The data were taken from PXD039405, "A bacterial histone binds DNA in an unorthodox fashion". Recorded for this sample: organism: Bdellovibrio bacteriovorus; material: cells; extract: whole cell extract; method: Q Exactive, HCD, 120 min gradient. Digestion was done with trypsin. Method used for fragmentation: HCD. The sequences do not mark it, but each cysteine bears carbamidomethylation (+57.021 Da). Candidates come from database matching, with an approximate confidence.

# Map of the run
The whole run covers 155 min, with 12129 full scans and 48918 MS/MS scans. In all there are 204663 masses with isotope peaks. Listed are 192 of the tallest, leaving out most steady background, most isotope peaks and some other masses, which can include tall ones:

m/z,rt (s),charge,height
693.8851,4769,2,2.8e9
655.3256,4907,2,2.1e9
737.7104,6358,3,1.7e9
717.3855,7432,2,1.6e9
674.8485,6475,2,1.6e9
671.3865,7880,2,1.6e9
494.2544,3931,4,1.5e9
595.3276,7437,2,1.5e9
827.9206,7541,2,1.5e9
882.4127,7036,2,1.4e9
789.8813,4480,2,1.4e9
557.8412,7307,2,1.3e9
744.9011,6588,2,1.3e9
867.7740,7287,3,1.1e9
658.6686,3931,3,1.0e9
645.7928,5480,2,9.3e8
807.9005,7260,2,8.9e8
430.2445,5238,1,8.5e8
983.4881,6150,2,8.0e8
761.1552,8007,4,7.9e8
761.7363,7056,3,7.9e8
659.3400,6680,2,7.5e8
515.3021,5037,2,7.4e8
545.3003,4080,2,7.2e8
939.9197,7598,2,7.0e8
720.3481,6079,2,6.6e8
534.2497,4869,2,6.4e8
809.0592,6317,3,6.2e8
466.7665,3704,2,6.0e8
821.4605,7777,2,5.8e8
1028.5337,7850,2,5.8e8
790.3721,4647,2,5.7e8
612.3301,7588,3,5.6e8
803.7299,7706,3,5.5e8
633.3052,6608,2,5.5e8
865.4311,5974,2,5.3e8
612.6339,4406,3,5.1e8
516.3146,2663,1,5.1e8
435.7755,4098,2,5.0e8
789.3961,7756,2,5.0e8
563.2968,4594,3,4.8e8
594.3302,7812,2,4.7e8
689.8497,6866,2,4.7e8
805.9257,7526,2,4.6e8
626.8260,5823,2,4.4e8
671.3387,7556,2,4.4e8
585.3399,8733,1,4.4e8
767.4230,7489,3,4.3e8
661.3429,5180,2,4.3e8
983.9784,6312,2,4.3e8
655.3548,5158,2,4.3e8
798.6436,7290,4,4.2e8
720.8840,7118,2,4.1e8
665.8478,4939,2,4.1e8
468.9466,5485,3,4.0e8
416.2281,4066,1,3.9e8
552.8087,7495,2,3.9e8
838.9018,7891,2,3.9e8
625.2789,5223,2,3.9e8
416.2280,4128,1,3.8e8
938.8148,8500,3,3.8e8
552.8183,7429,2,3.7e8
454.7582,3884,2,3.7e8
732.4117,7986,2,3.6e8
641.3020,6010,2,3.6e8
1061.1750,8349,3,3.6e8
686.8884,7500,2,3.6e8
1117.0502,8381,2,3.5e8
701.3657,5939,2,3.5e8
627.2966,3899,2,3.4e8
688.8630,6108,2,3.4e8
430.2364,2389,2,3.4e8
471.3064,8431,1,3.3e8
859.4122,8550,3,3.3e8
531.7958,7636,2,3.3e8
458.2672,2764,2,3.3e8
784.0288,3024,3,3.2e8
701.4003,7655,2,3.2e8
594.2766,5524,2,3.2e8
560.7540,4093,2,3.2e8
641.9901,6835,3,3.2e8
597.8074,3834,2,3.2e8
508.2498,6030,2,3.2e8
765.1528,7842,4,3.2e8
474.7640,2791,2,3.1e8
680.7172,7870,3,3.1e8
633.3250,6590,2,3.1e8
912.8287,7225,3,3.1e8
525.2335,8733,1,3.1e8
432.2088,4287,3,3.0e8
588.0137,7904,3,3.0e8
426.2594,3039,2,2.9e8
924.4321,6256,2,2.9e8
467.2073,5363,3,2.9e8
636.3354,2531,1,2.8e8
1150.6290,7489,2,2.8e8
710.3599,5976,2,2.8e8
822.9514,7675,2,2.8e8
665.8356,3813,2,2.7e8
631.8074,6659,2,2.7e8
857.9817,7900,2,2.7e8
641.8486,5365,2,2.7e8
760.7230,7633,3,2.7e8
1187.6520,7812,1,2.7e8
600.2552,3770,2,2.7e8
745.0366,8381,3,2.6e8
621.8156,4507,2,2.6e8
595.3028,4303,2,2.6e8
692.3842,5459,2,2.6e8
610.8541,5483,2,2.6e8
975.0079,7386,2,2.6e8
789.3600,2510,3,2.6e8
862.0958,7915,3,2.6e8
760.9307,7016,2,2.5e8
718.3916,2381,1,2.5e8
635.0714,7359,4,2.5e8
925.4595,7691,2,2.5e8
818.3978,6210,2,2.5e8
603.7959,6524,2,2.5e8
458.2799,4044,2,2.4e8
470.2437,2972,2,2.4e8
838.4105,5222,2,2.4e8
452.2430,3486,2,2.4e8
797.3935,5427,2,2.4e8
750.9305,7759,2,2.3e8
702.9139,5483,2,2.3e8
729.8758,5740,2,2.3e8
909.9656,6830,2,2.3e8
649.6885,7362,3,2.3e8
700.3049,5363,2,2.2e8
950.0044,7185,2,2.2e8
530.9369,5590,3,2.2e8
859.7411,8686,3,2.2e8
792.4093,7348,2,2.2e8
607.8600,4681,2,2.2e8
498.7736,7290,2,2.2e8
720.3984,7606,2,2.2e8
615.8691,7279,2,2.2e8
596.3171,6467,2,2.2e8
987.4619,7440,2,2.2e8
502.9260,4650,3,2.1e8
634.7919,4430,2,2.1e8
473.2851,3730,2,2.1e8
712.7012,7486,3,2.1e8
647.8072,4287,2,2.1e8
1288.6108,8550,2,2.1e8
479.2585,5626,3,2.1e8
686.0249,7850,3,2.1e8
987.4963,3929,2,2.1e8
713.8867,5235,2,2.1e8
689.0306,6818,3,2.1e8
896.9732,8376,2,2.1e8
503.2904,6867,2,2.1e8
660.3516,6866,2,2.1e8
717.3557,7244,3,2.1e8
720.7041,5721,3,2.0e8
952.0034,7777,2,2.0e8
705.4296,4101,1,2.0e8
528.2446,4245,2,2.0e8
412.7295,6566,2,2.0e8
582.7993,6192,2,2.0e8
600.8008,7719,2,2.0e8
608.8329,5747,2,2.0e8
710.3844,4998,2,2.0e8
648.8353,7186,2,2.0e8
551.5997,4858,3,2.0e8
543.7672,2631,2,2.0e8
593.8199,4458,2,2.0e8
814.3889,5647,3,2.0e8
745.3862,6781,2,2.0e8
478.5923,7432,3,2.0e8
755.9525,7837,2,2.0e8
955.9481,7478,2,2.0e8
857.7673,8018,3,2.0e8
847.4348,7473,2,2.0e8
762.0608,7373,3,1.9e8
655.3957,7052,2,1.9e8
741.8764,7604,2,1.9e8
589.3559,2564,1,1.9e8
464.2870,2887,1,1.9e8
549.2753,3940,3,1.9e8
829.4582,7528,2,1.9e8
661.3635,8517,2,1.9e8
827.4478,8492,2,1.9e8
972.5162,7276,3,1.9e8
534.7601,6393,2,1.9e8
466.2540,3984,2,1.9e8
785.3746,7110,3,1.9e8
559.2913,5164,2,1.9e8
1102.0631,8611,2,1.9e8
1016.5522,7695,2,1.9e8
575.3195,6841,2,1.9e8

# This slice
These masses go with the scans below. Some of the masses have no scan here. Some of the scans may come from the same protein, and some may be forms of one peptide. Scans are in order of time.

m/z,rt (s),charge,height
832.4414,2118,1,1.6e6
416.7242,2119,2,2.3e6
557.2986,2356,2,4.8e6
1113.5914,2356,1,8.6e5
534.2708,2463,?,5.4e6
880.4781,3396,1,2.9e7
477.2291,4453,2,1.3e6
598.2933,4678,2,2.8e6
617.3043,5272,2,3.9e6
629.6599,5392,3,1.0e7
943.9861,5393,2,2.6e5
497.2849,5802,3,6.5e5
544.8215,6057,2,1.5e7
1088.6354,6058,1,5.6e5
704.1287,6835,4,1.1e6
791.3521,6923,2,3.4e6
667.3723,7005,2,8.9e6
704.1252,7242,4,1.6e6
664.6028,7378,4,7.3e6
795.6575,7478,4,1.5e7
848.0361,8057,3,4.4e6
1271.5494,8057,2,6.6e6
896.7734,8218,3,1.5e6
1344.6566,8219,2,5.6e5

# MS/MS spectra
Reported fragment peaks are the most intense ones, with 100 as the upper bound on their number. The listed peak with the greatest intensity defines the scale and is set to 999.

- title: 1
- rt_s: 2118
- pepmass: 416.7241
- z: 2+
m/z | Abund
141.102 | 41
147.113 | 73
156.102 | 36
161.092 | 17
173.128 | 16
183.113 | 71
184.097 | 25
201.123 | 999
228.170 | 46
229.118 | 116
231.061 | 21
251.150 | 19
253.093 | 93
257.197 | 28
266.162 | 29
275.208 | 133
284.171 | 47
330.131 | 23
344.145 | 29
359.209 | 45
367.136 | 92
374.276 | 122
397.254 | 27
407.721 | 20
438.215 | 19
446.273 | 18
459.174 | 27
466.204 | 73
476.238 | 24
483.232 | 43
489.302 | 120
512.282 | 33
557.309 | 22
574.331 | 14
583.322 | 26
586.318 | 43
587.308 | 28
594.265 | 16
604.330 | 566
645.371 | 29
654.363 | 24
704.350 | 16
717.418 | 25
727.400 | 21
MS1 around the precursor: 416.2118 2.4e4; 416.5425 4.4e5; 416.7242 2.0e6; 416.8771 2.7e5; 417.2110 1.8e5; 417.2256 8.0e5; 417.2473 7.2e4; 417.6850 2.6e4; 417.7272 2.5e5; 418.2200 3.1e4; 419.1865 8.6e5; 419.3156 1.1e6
Annotated peaks:
147.113,y1
275.208,y2
374.276,y3
489.302,y4
604.330,y5
717.418,y6
359.209,y6^2
229.118,b2
344.145,b3
459.174,b4
257.197,y2-18
586.318,y5-18
587.308,y5-17
201.123,a2
407.721,prec-18^2
228.170,internal VK
231.061,internal DD
330.131,internal DDV
Proposed peptide: DLDDVKK, very strong
From: Mpl protein (mpl, Q6MLQ5)

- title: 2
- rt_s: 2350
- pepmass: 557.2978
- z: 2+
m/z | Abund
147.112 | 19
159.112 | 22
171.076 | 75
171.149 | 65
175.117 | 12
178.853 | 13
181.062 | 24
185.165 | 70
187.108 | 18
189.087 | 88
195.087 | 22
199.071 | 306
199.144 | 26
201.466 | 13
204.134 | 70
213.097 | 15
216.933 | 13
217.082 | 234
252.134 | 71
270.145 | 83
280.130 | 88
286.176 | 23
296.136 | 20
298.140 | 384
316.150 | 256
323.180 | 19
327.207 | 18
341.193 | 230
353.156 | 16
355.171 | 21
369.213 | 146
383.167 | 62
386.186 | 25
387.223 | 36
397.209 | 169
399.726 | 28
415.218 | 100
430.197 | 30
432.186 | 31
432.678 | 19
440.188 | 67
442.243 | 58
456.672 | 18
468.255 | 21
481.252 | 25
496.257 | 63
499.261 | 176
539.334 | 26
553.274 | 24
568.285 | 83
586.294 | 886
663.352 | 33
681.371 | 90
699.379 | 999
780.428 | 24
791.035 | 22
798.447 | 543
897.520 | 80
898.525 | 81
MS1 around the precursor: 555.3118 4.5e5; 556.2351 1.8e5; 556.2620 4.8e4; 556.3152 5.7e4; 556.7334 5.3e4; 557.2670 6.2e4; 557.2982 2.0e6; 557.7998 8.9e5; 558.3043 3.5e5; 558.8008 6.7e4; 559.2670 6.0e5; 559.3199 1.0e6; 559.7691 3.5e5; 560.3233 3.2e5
Annotated peaks:
147.112,y1
204.134,y2
341.193,y3
442.243,y4
499.261,y5
586.294,y6
699.379,y7
798.447,y8
399.726,y8^2
897.520,y9
217.082,b2
316.150,b3
415.218,b4
187.108,y2-17
323.180,y3-18
481.252,y5-18
568.285,y6-18
681.371,y7-18
780.428,y8-18
199.071,b2-18
298.140,b3-18
397.209,b4-18
189.087,a2
387.223,a4
171.149,internal VV-28
195.087,internal HG
199.144,internal VV
286.176,internal SVV
296.136,internal GTH
353.156,internal GTHG
383.167,internal SGTH
898.525,y9 M+1
Proposed peptide: ESVVISGTHGK, very strong
From: Mpl protein (mpl, Q6MLQ5)

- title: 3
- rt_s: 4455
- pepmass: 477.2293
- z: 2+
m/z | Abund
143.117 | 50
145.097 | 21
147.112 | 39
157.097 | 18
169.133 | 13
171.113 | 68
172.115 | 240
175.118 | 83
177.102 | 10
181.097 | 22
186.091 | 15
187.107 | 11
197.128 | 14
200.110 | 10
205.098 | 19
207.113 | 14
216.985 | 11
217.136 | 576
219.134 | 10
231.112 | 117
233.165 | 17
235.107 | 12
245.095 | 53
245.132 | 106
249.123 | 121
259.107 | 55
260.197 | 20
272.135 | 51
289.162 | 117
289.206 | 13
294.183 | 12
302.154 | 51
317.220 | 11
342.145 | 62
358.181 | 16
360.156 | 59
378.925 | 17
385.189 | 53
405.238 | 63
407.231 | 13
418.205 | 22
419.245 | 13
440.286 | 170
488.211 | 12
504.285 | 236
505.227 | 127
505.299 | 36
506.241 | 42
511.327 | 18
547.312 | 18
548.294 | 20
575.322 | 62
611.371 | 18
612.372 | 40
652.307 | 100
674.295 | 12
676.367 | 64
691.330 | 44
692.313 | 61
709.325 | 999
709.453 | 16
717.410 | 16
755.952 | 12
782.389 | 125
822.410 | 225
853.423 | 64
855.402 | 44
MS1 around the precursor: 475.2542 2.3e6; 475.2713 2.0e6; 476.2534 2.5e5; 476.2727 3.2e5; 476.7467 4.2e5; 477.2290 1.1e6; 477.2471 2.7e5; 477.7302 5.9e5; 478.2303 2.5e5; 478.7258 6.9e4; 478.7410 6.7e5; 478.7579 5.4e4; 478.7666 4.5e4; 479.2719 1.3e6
Annotated peaks:
175.118,y1
289.162,y2
418.205,y3
652.307,y5
709.325,y6
822.410,y7
245.132,b2
302.154,b3
272.135,y2-17
488.211,y4-17
217.136,a2
143.117,internal LG-28
171.113,internal LG
177.102,internal GF-28
205.098,internal GF
207.113,internal FS-28
235.107,internal FS
Proposed peptide: MLGFSENR, very strong
From: Mpl protein (mpl, Q6MLQ5)

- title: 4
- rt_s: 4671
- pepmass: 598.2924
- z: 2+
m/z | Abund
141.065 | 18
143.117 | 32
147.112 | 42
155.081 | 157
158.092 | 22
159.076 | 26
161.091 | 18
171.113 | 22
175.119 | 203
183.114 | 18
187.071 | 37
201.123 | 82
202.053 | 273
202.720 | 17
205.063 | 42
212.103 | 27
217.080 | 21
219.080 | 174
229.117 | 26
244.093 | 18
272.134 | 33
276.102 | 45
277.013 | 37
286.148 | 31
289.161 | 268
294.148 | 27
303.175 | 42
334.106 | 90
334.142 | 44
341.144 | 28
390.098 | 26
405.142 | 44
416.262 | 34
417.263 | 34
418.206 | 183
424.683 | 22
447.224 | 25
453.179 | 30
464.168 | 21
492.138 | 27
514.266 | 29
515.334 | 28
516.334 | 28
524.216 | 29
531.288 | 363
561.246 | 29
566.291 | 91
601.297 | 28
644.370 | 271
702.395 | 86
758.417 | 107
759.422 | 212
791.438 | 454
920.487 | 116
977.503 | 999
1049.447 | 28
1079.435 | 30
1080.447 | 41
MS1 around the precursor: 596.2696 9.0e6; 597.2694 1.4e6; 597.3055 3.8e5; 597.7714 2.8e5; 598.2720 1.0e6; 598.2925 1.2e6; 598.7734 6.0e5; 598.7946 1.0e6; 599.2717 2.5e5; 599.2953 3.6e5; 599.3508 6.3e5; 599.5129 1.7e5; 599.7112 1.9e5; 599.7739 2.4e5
Annotated peaks:
175.119,y1
289.161,y2
418.206,y3
531.288,y4
644.370,y5
791.438,y6
920.487,y7
977.503,y8
219.080,b2
276.102,b3
405.142,b4
158.092,y1-17
272.134,y2-17
514.266,y4-17
155.081,b2-64
212.103,b3-64
341.144,b4-64
601.297,b6-64
566.291,prec-64^2
159.076,internal GE-28
187.071,internal GE
205.063,internal M[Oxidation]G
244.093,internal EN
334.106,internal M[Oxidation]GE
334.142,internal GEF
447.224,internal GEFI
Proposed peptide: AM[Oxidation]GEFIIENR, very strong
From: Mpl protein (mpl, Q6MLQ5)

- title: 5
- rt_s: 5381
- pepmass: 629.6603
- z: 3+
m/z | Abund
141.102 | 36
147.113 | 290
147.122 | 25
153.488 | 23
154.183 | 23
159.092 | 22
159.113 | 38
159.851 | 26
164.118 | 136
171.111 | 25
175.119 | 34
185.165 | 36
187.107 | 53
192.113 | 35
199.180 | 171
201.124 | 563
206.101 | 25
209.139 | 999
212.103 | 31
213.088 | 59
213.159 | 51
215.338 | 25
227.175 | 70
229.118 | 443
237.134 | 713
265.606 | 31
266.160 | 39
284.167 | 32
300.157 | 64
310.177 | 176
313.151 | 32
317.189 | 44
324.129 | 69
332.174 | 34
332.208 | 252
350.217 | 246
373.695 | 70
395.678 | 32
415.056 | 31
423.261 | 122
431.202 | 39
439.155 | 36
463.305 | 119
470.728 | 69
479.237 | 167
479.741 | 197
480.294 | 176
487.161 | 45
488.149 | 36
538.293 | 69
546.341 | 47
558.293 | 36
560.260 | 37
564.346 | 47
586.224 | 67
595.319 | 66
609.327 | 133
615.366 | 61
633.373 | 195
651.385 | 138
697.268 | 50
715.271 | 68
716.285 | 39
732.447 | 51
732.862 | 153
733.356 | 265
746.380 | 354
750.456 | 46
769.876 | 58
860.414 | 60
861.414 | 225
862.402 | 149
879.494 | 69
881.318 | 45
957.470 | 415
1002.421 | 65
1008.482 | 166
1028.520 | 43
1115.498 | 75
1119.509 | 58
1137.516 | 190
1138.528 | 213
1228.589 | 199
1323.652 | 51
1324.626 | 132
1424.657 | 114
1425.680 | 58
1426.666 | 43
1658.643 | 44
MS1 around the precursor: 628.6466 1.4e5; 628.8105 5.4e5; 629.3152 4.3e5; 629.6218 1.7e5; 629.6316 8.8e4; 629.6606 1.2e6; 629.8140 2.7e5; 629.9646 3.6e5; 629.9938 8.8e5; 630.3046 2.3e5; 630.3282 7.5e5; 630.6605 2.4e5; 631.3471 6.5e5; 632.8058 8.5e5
Annotated peaks:
147.113,y1
310.177,y2
423.261,y3
538.293,y4
609.327,y5
746.380,y6
373.695,y6^2
861.414,y7
431.202,y7^2
1008.482,y8
1137.516,y9
1424.657,y12
237.134,b2
350.217,b3
463.305,b4
564.346,b5
651.385,b6
750.456,b7
879.494,b8
732.862,b13^2
1119.509,y9-18
560.260,y9-18^2
332.208,b3-18
546.341,b5-18
633.373,b6-18
317.189,b6-18^2
732.447,b7-18
209.139,a2
159.113,internal SV-28
185.165,internal VI-28
187.107,internal SV
199.180,internal IL-28
201.124,internal VE-28
213.159,internal VI
227.175,internal IL
229.118,internal VE
300.157,internal ADI
324.129,internal DHA
439.155,internal DHAD
1138.528,y9 M+1
Proposed peptide: HVILTSVEFDHADIYK, very strong
From: Mpl protein (mpl, Q6MLQ5)

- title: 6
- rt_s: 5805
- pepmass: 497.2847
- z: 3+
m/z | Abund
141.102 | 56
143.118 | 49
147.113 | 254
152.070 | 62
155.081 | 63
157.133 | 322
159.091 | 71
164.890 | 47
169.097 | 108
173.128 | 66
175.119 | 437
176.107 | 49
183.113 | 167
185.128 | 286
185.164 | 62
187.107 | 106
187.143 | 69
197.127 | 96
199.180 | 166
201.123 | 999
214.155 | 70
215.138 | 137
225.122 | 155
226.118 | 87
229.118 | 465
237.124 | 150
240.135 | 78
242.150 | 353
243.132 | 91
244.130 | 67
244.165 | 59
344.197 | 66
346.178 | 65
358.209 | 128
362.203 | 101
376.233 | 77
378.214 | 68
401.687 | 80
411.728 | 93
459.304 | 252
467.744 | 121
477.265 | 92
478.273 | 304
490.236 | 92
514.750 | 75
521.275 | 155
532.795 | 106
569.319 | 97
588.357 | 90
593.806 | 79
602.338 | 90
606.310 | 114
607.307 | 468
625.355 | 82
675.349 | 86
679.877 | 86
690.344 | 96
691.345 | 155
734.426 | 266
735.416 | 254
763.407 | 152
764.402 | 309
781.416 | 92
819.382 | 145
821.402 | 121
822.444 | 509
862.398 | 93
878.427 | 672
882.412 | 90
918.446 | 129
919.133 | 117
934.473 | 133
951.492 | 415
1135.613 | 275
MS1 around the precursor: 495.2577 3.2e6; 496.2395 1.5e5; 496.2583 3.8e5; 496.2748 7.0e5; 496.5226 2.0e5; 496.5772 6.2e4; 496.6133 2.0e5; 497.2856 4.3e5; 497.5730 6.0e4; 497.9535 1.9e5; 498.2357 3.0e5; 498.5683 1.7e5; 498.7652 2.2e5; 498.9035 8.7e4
Annotated peaks:
175.119,y1
459.304,y4
735.416,y6
822.444,y7
411.728,y7^2
951.492,y8
532.795,y9^2
1135.613,y10
242.150,b2
934.473,y8-17
679.877,y12-18^2
225.122,b2-17
214.155,a2
Proposed peptide: IQIALESFEGVKR, very strong
From: Mpl protein (mpl, Q6MLQ5)

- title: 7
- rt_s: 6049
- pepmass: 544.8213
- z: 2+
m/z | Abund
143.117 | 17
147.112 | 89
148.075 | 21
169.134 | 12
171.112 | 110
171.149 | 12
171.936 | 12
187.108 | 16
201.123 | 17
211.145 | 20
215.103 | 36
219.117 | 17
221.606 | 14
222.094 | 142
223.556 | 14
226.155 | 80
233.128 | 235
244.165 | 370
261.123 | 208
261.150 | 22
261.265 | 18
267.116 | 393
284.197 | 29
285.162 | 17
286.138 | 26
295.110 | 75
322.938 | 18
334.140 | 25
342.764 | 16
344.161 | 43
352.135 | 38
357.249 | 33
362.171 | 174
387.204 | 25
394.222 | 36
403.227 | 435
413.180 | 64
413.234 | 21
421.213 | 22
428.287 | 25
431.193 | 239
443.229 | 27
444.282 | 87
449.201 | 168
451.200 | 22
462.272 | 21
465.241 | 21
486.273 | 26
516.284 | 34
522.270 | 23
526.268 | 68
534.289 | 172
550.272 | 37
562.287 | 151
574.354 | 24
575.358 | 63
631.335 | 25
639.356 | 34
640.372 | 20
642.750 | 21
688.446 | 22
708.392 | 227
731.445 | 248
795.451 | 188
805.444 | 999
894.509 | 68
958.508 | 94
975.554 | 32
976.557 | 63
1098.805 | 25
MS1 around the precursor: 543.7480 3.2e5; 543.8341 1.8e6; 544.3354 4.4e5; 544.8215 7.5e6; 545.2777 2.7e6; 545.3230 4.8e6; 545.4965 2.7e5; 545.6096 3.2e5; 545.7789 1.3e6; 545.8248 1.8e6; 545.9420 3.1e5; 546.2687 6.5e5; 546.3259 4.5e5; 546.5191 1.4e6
Annotated peaks:
147.112,y1
244.165,y2
357.249,y3
444.282,y4
708.392,y6
805.444,y7
403.227,y7^2
975.554,y9
171.112,b2
284.197,b3
226.155,y2-18
394.222,y7-18^2
143.117,a2
201.123,internal SL
211.145,internal IP
233.128,internal PY-28
261.123,internal PY
344.161,internal PYT-18
362.171,internal PYT
449.201,internal PYTS
562.287,internal PYTSL
Proposed peptide: LGIPYTSLPK, very strong
From: Mpl protein (mpl, Q6MLQ5)
Looks chimeric with: MYGVFM[Oxidation]VVK/2 at m/z 545.28, with b2 295.110, b3 352.135, b4 451.200, y5 639.356, y8 958.508

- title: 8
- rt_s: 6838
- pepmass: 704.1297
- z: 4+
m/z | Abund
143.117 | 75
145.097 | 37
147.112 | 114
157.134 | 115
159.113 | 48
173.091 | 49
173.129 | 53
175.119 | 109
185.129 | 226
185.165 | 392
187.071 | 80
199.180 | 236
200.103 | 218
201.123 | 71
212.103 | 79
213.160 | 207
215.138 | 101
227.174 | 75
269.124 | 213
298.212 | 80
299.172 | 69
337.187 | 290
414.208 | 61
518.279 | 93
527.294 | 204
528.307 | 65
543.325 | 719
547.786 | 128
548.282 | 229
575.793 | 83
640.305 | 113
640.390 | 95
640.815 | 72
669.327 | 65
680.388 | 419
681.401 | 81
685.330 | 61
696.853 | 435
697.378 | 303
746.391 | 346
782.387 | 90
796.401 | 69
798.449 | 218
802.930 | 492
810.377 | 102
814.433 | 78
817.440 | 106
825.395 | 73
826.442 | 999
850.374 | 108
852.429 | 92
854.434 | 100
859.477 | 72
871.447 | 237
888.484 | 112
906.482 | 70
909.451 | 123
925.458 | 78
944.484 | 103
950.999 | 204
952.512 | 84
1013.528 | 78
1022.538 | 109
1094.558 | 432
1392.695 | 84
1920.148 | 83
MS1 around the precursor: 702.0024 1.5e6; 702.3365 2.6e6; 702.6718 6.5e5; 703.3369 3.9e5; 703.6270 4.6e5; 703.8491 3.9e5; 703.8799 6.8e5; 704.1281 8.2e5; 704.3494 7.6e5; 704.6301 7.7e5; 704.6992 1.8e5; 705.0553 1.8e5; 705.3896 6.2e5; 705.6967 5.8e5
Annotated peaks:
175.119,y1
543.325,y5
680.388,y6
817.440,y7
888.484,y8
518.279,y9^2
575.793,y10^2
640.305,y11^2
1392.695,y12
696.853,y12^2
746.391,y13^2
802.930,y14^2
859.477,y15^2
414.208,b3
527.294,b4
826.442,b7
1094.558,b10
547.786,b10^2
871.447,y8-17
906.482,b8-17
798.449,a7
145.097,internal TA-28
173.091,internal TA
185.165,internal LV-28
187.071,internal GE
199.180,internal IL-28
212.103,internal PN
213.160,internal LV
227.174,internal IL
269.124,internal PNG
548.282,b10^2 M+1
Proposed peptide: RQEILGEPNGILVIEDFAHHPTAVR picked at isotope +2, very strong
From: Mpl protein (mpl, Q6MLQ5)

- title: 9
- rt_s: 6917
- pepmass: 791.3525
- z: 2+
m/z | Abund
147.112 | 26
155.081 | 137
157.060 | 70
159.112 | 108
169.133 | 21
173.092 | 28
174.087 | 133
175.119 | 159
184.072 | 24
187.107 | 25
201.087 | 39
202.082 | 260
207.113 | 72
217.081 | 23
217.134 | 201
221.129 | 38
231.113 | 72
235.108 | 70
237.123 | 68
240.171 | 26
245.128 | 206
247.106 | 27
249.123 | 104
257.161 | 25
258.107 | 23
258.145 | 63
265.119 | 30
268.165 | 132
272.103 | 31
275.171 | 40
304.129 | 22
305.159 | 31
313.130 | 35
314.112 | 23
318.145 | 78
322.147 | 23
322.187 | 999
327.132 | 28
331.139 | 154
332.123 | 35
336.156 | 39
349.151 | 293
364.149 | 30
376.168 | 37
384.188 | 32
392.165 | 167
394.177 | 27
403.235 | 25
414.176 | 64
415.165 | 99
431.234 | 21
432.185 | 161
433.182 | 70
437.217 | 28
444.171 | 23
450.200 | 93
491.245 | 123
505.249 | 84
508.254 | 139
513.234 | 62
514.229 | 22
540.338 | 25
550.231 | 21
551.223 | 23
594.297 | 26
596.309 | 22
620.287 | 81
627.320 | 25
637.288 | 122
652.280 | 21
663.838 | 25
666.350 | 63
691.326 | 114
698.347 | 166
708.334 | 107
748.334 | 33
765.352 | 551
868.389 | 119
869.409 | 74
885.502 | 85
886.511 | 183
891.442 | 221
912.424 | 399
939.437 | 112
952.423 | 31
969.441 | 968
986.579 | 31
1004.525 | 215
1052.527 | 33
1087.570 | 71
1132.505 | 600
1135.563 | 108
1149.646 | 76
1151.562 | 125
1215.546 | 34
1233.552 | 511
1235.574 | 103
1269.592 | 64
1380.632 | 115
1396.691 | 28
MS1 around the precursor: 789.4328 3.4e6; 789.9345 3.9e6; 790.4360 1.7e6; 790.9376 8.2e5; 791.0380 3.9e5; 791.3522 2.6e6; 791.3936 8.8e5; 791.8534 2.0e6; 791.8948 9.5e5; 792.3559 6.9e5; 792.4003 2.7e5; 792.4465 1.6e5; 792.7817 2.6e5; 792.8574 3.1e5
Annotated peaks:
175.119,y1
322.187,y2
437.217,y3
508.254,y4
637.288,y5
708.334,y6
765.352,y7
912.424,y8
969.441,y9
1132.505,y10
1233.552,y11
1380.632,y12
202.082,b2
349.151,b3
450.200,b4
305.159,y2-17
748.334,y7-17
952.423,y9-17
1215.546,y11-18
184.072,b2-18
331.139,b3-18
332.123,b3-17
432.185,b4-18
652.280,b6-18
174.087,a2
173.092,internal AE-28
201.087,internal AE
207.113,internal SF-28
221.129,internal FT-28
231.113,internal FT-18
235.108,internal SF
237.123,internal TY-28
247.106,internal TY-18
249.123,internal FT
258.107,internal GAE
265.119,internal TY
318.145,internal SFT-18
336.156,internal SFT
Proposed peptide: NSFTYGFGAEADFR, very strong
From: Mpl protein (mpl, Q6MLQ5)

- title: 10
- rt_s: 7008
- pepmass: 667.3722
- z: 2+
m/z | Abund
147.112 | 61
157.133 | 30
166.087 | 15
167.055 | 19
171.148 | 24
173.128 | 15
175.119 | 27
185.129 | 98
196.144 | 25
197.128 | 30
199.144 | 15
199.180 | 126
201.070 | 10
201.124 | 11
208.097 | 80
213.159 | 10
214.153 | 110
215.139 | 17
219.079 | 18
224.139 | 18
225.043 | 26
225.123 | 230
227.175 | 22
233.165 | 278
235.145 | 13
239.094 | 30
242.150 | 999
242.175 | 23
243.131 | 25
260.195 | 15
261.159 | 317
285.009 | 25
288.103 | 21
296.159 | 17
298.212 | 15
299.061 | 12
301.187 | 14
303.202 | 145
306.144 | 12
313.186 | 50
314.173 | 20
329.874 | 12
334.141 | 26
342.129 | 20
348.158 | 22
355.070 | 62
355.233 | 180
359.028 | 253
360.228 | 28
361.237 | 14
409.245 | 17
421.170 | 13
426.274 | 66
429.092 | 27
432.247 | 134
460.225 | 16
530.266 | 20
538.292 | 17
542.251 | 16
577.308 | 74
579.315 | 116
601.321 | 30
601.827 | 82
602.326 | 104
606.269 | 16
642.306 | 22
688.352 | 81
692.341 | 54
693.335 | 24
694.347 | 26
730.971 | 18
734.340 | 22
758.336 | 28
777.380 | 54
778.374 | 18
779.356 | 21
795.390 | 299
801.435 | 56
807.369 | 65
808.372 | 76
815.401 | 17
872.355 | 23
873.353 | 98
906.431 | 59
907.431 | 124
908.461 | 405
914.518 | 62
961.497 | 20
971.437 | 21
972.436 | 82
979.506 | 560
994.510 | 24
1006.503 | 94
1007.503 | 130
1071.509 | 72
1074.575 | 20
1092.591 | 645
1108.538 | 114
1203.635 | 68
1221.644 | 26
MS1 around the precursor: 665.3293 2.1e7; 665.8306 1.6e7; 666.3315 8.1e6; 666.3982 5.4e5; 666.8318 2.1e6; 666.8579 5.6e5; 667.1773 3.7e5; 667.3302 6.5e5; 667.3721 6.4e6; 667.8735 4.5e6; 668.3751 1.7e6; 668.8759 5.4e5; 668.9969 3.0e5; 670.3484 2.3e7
Relative to scan 6, the neutral mass is about 156.10 Da lighter. The peaks in common include that scan's b2. Moved by the same mass: that scan's y4 to 303.202 (y3 here), y6 to 579.315 (y5 here), y8 to 795.390 (y7 here), y10 to 979.506 (y9 here).
Annotated peaks:
147.112,y1
303.202,y3
432.247,y4
579.315,y5
795.390,y7
979.506,y9
1092.591,y10
242.150,b2
355.233,b3
426.274,b4
777.380,y7-18
961.497,y9-18
1074.575,y10-18
601.827,y11-18^2
224.139,b2-18
225.123,b2-17
409.245,b4-17
214.153,a2
157.133,internal IA-28
185.129,internal IA
215.139,internal LE-28
243.131,internal LE
296.159,internal ALE-18
298.212,internal IAL
313.186,internal QIA
314.173,internal ALE
334.141,internal FEG
421.170,internal SFEG
602.326,y11-18^2 M+1
Proposed peptide: IQIALESFEGVK, very strong
From: Mpl protein (mpl, Q6MLQ5)
Looks chimeric with: MSSLLISPEDLK/2 at m/z 666.86, with b2 219.079, y2 260.195, y5 601.321, y6 688.352, y7 801.435, y8 914.518

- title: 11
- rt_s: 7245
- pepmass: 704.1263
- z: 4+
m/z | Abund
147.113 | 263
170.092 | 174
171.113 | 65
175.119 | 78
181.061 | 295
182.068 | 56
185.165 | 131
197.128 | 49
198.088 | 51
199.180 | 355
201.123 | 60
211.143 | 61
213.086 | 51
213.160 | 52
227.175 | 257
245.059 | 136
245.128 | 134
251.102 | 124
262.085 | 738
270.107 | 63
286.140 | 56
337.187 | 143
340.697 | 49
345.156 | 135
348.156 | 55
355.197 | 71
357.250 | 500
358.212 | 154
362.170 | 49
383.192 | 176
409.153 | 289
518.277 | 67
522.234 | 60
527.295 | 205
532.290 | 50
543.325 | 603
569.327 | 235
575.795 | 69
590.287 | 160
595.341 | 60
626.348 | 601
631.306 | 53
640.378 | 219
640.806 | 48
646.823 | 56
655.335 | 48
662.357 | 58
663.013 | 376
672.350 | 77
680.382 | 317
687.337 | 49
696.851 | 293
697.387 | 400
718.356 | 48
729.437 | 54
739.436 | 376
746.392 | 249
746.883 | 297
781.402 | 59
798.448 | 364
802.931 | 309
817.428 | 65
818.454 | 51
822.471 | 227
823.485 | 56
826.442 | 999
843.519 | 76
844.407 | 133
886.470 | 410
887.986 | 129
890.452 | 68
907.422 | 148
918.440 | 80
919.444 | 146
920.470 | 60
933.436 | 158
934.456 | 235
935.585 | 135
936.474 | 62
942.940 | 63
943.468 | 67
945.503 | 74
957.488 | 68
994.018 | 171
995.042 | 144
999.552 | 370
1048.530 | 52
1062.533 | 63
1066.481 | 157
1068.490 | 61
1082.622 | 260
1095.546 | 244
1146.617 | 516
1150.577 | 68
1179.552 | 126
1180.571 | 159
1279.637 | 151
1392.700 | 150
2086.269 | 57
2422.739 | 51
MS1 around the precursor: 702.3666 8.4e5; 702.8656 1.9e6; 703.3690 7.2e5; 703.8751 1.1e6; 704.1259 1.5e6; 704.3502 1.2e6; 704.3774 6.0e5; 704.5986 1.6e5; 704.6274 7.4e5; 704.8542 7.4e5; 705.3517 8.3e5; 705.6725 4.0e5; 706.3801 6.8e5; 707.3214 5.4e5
Annotated peaks:
175.119,y1
543.325,y5
680.382,y6
340.697,y6^2
817.428,y7
518.277,y9^2
1150.577,y10
575.795,y10^2
1279.637,y11
1392.700,y12
696.851,y12^2
746.392,y13^2
802.931,y14^2
887.986,y16^2
945.503,y17^2
994.018,y18^2
663.013,y18^3
527.295,b4
640.378,b5
697.387,b6
826.442,b7
1095.546,b10
631.306,y11-18^2
798.448,a7
270.107,internal PN[Deamidated]G
286.140,internal N[Deamidated]GI
383.192,internal PN[Deamidated]GI
595.341,internal PN[Deamidated]GILV
Proposed peptide: RQEILGEPN[Deamidated]GILVIEDFAHHPTAVR picked at isotope +1, strong
From: Mpl protein (mpl, Q6MLQ5)

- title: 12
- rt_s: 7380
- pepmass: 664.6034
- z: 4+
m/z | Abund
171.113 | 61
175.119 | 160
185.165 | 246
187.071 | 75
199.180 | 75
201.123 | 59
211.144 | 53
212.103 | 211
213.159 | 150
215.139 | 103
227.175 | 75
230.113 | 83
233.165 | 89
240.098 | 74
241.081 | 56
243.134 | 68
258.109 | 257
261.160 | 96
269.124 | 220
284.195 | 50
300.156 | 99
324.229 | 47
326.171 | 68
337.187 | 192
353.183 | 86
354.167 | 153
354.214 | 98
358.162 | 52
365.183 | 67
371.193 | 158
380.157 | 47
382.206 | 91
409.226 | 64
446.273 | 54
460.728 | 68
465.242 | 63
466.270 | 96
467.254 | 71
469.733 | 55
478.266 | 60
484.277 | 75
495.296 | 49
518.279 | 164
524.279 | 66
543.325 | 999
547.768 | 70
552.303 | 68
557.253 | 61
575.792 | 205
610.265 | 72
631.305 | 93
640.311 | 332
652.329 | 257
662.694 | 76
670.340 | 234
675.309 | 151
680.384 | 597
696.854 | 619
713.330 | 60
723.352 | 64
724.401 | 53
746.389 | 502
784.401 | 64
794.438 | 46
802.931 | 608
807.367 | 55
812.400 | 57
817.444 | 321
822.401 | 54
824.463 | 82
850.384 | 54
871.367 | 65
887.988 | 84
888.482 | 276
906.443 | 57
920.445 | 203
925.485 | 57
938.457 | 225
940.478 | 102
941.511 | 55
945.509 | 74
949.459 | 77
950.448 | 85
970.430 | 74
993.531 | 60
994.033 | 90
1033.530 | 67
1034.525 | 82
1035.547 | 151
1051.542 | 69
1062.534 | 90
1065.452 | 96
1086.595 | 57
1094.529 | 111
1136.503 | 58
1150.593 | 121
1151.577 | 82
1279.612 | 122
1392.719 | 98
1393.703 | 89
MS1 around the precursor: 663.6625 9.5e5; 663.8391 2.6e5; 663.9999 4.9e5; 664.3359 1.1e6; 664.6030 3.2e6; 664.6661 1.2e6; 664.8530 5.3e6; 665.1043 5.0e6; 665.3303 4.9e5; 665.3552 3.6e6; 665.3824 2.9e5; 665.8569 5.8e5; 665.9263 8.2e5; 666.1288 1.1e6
Annotated peaks:
175.119,y1
446.273,y4
543.325,y5
680.384,y6
817.444,y7
409.226,y7^2
888.482,y8
1035.547,y9
518.279,y9^2
575.792,y10^2
1279.612,y11
640.311,y11^2
696.854,y12^2
746.389,y13^2
802.931,y14^2
887.988,y16^2
993.531,y18^2
662.694,y18^3
258.109,b2
371.193,b3
484.277,b4
670.340,b6
938.457,b9
1051.542,b10
631.305,y11-18^2
240.098,b2-18
241.081,b2-17
353.183,b3-18
354.167,b3-17
466.270,b4-18
467.254,b4-17
652.329,b6-18
920.445,b9-18
1033.530,b10-18
1034.525,b10-17
230.113,a2
171.113,internal LG
185.165,internal LV-28
187.071,internal GE
199.180,internal IL-28
212.103,internal PN
213.159,internal LV
215.139,internal EI-28
227.175,internal IL
243.134,internal EI
269.124,internal PNG
284.195,internal ILG
300.156,internal LGE
358.162,internal IED
382.206,internal PNGI
495.296,internal PNGIL
994.033,y18^2 M+1
Proposed peptide: QEILGEPNGILVIEDFAHHPTAVR, very strong
From: Mpl protein (mpl, Q6MLQ5)

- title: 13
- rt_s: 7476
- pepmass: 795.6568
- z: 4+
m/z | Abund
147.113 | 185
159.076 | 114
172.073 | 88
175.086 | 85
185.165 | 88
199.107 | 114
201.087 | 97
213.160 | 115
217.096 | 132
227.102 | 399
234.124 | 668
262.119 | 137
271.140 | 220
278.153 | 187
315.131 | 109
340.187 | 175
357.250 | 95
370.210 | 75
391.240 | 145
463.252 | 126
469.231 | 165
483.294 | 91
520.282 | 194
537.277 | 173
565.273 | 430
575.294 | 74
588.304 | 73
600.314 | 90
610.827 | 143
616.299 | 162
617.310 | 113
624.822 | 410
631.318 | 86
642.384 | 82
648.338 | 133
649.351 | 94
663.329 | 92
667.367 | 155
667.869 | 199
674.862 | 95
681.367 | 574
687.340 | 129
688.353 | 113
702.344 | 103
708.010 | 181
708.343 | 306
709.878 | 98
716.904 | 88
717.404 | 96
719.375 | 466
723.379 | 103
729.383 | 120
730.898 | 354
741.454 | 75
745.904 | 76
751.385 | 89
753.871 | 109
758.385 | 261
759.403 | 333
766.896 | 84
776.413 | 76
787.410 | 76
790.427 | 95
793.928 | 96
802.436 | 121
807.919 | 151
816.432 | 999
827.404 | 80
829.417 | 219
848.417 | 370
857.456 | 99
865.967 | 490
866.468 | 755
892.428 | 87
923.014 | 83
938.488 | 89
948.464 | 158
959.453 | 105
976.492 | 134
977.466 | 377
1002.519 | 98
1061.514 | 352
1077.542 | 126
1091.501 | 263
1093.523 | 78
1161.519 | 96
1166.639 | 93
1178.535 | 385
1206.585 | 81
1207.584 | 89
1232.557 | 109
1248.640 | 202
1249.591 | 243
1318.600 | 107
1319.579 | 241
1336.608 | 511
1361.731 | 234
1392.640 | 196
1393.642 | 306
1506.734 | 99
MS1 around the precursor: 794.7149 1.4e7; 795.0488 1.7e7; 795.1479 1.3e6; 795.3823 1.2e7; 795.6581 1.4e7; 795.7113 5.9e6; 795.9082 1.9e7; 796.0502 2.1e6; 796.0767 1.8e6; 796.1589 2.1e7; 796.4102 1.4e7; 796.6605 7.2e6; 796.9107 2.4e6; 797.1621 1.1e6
Annotated peaks:
147.113,y1
278.153,y2
391.240,y3
520.282,y4
648.338,y5
719.375,y6
848.417,y7
977.466,y8
1091.501,y9
1178.535,y10
1249.591,y11
1336.608,y12
201.087,b2
315.131,b3
565.273,b5
790.427,b7
575.294,b10^2
1248.640,b11
624.822,b11^2
1361.731,b12
681.367,b12^2
730.898,b13^2
759.403,b14^2
816.432,b15^2
865.967,b16^2
631.318,y5-17
702.344,y6-17
959.453,y8-18
1161.519,y10-17
1232.557,y11-17
1318.600,y12-18
1319.579,y12-17
807.919,b15-17^2
857.456,b16-17^2
537.277,a5
159.076,internal SA
172.073,internal GN
185.165,internal VI-28
213.160,internal VI
271.140,internal VGN
370.210,internal VGNV
866.468,b16^2 M+1
Proposed peptide: AENLHPKPDFVIVGNVISASNEEAQELMK, very strong
From: Mpl protein (mpl, Q6MLQ5)

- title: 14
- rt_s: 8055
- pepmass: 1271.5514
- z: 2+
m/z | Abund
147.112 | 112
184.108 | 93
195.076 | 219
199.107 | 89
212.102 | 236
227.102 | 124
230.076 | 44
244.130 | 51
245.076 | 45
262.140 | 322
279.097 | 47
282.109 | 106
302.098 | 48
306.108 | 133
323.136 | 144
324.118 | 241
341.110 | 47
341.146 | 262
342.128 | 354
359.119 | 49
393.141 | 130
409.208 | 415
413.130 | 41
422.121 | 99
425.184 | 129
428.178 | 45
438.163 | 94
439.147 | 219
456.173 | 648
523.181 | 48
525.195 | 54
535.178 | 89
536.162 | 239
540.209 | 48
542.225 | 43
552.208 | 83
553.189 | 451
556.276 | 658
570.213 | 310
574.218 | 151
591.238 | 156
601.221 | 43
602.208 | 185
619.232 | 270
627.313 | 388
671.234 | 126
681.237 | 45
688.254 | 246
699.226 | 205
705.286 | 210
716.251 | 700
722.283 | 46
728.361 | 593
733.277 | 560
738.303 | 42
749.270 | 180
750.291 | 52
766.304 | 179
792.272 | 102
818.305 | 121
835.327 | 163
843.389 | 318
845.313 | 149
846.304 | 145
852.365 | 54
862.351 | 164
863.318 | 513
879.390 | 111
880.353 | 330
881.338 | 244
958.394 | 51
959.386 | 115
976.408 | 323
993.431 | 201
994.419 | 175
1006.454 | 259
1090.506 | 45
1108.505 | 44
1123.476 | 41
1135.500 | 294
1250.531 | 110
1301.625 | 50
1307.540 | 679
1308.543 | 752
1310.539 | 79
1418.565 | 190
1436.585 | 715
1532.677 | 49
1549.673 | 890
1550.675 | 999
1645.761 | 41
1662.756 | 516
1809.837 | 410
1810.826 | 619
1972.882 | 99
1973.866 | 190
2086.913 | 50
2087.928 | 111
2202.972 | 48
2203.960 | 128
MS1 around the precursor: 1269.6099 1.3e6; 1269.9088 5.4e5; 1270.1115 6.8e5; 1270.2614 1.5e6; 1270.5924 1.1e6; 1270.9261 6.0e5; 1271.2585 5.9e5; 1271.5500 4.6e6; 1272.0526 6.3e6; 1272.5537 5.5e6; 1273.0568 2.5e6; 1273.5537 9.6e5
Annotated peaks:
147.112,y1
262.140,y2
409.208,y3
556.276,y4
627.313,y5
728.361,y6
843.389,y7
1006.454,y8
1135.500,y9
1250.531,y10
1307.540,y11
1436.585,y12
1549.673,y13
1662.756,y14
1809.837,y15
1972.882,y16
2086.913,y17
212.102,b2
341.146,b3
456.173,b4
570.213,b5
733.277,b6
880.353,b7
993.431,b8
244.130,y2-18
1418.565,y12-18
195.076,b2-17
323.136,b3-18
324.118,b3-17
438.163,b4-18
439.147,b4-17
552.208,b5-18
553.189,b5-17
716.251,b6-17
863.318,b7-17
976.408,b8-17
184.108,a2
428.178,a4
705.286,a6
199.107,internal PE-28
227.102,internal PE
230.076,internal DN
245.076,internal ED
279.097,internal YD
302.098,internal EGD
341.110,internal EDN-18
342.128,internal PED
359.119,internal EDN
393.141,internal DNY
425.184,internal NYF
540.209,internal DNYF
619.232,internal PEDNY
766.304,internal PEDNYF
1308.543,y11 M+1
1550.675,y13 M+1
1810.826,y15 M+1
2087.928,y17 M+1
Proposed peptide: NPEDNYFIIEGDEYDTAFFDK, very strong
From: Mpl protein (mpl, Q6MLQ5)

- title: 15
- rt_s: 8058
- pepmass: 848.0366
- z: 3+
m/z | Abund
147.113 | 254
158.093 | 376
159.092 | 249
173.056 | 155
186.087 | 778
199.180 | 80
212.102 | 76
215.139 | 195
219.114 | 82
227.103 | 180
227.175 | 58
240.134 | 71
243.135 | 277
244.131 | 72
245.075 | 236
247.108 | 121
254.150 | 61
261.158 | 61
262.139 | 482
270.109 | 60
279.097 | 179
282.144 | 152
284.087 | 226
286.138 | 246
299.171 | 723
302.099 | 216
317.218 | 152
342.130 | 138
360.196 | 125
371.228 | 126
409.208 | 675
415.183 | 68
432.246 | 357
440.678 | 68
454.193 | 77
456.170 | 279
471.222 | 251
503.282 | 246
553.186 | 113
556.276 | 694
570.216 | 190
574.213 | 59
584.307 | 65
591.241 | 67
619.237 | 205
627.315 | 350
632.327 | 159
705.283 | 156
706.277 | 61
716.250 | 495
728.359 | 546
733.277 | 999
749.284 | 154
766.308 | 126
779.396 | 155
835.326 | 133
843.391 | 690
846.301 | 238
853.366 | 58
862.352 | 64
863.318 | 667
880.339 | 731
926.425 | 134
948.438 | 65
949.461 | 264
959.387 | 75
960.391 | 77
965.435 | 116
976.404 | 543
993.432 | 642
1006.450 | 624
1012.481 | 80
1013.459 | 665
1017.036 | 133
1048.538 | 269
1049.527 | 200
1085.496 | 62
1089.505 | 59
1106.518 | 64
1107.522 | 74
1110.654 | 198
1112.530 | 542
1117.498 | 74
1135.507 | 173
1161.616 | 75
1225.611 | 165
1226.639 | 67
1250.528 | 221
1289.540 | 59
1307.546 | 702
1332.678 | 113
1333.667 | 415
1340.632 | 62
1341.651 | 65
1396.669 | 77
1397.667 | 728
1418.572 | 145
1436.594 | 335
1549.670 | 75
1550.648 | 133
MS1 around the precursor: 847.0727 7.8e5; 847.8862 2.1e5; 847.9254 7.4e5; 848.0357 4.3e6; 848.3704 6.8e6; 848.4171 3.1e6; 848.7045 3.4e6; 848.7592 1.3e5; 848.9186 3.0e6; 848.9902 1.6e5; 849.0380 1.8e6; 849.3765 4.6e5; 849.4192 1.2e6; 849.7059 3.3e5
Same neutral mass as scan 14, at another charge and at about the same time. Shared peaks include scan 14's y6, y7, y8, y9, y10, y11, y12 and y13.
Annotated peaks:
147.113,y1
262.139,y2
409.208,y3
556.276,y4
627.315,y5
728.359,y6
843.391,y7
1006.450,y8
1135.507,y9
1250.528,y10
1307.546,y11
1436.594,y12
1549.670,y13
212.102,b2
456.170,b4
570.216,b5
733.277,b6
880.339,b7
993.432,b8
1106.518,b9
244.131,y2-18
1117.498,y9-18
1289.540,y11-18
1418.572,y12-18
553.186,b5-17
716.250,b6-17
863.318,b7-17
976.404,b8-17
1089.505,b9-17
705.283,a6
965.435,a8
173.056,internal GD
199.180,internal II-28
215.139,internal IE-28
219.114,internal AF
227.103,internal PE
227.175,internal II
243.135,internal IE
245.075,internal ED
261.158,internal FI
279.097,internal YD
284.087,internal EGD-18
302.099,internal EGD
342.130,internal PED
415.183,internal IEGD
619.237,internal PEDNY
766.308,internal PEDNYF
1107.522,b9 M+1
Proposed peptide: NPEDNYFIIEGDEYDTAFFDK, very strong
From: Mpl protein (mpl, Q6MLQ5)
Looks chimeric with: NAIGDIVSM[Oxidation]FEANGLK/2 at m/z 847.92, with b2 186.087, b3 299.171, y3 317.218, b5 471.222, b6 584.307, y9 1012.481, y13 1396.669

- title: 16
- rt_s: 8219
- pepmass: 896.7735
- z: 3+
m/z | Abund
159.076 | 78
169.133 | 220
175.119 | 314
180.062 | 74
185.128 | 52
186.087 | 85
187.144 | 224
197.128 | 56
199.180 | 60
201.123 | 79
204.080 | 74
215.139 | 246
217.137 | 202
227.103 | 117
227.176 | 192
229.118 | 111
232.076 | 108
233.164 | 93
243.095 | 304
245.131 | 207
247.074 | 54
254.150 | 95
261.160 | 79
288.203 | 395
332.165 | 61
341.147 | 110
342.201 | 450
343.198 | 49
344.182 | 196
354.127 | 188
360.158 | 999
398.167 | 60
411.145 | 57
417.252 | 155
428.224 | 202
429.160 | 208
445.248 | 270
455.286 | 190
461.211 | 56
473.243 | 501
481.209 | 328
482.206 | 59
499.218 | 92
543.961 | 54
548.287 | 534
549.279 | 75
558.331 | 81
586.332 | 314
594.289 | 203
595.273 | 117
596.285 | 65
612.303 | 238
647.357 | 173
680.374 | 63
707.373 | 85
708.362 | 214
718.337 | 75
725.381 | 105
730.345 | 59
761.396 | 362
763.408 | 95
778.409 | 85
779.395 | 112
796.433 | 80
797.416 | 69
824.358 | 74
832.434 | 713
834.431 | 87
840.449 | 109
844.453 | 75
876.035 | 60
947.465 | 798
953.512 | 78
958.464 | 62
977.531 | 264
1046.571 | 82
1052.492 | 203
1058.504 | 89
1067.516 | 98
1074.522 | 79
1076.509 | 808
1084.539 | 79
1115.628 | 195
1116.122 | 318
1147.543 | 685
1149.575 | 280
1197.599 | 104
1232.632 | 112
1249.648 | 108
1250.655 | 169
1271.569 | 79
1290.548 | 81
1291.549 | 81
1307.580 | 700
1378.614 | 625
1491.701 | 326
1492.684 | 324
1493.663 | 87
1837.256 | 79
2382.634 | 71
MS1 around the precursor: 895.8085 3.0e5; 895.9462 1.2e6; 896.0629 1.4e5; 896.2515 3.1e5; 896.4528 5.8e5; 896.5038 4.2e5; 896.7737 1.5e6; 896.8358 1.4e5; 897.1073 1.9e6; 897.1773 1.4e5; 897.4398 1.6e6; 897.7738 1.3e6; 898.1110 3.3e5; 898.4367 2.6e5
Annotated peaks:
175.119,y1
288.203,y2
417.252,y3
548.287,y4
647.357,y5
761.396,y6
832.434,y7
947.465,y8
1076.509,y9
1147.543,y10
1307.580,y11
1378.614,y12
1491.701,y13
245.131,b2
360.158,b3
473.243,b4
586.332,b5
1084.539,b10
1197.599,b11
1058.504,y9-18
1290.548,y11-17
1067.516,b10-17
217.137,a2
332.165,a3
445.248,a4
558.331,a5
159.076,internal GT
185.128,internal LA
186.087,internal AN
187.144,internal TL-28
197.128,internal TL-18
199.180,internal LL-28
201.123,internal DL-28
204.080,internal AC-28
215.139,internal TL
227.103,internal PE
227.176,internal LL
229.118,internal DL
232.076,internal AC
247.074,internal MD
341.147,internal PEN
342.201,internal DLL
398.167,internal PENG
499.218,internal PENGT
612.303,internal PENGTL
1291.549,y11-17 M+1
Proposed peptide: LMDLLPENGTLLACAEDANVMELR, very strong
From: Mpl protein (mpl, Q6MLQ5)

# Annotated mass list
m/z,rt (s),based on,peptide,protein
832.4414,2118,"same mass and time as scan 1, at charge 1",DLDDVKK,mpl
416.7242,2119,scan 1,DLDDVKK,mpl
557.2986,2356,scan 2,ESVVISGTHGK,mpl
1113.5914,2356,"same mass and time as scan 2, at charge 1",ESVVISGTHGK,mpl
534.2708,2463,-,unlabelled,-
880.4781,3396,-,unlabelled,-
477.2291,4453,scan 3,MLGFSENR,mpl
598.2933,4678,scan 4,AM[Oxidation]GEFIIENR,mpl
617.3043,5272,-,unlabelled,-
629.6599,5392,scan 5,HVILTSVEFDHADIYK,mpl
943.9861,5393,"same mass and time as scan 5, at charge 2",HVILTSVEFDHADIYK,mpl
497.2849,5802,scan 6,IQIALESFEGVKR,mpl
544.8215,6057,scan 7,LGIPYTSLPK,mpl
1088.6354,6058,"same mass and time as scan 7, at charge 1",LGIPYTSLPK,mpl
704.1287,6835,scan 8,RQEILGEPNGILVIEDFAHHPTAVR picked at isotope +2,mpl
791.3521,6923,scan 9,NSFTYGFGAEADFR,mpl
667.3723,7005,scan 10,IQIALESFEGVK,mpl
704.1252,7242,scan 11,RQEILGEPN[Deamidated]GILVIEDFAHHPTAVR picked at isotope +1,mpl
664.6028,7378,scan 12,QEILGEPNGILVIEDFAHHPTAVR,mpl
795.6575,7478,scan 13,AENLHPKPDFVIVGNVISASNEEAQELMK,mpl
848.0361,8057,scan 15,NPEDNYFIIEGDEYDTAFFDK,mpl
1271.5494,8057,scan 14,NPEDNYFIIEGDEYDTAFFDK,mpl
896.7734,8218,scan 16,LMDLLPENGTLLACAEDANVMELR,mpl
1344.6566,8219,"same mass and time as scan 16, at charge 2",LMDLLPENGTLLACAEDANVMELR,mpl

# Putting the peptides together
- Scans 1, 2, 3, 4, 5, 6, 7, 8, 9, 10, 11, 12, 13, 14, 15 and 16: 14 peptides of Mpl protein (mpl, Q6MLQ5). These scans cover residues 43-102, 137-157, 168-190, 195-218, 225-238 and 285-330 of its 451 residues.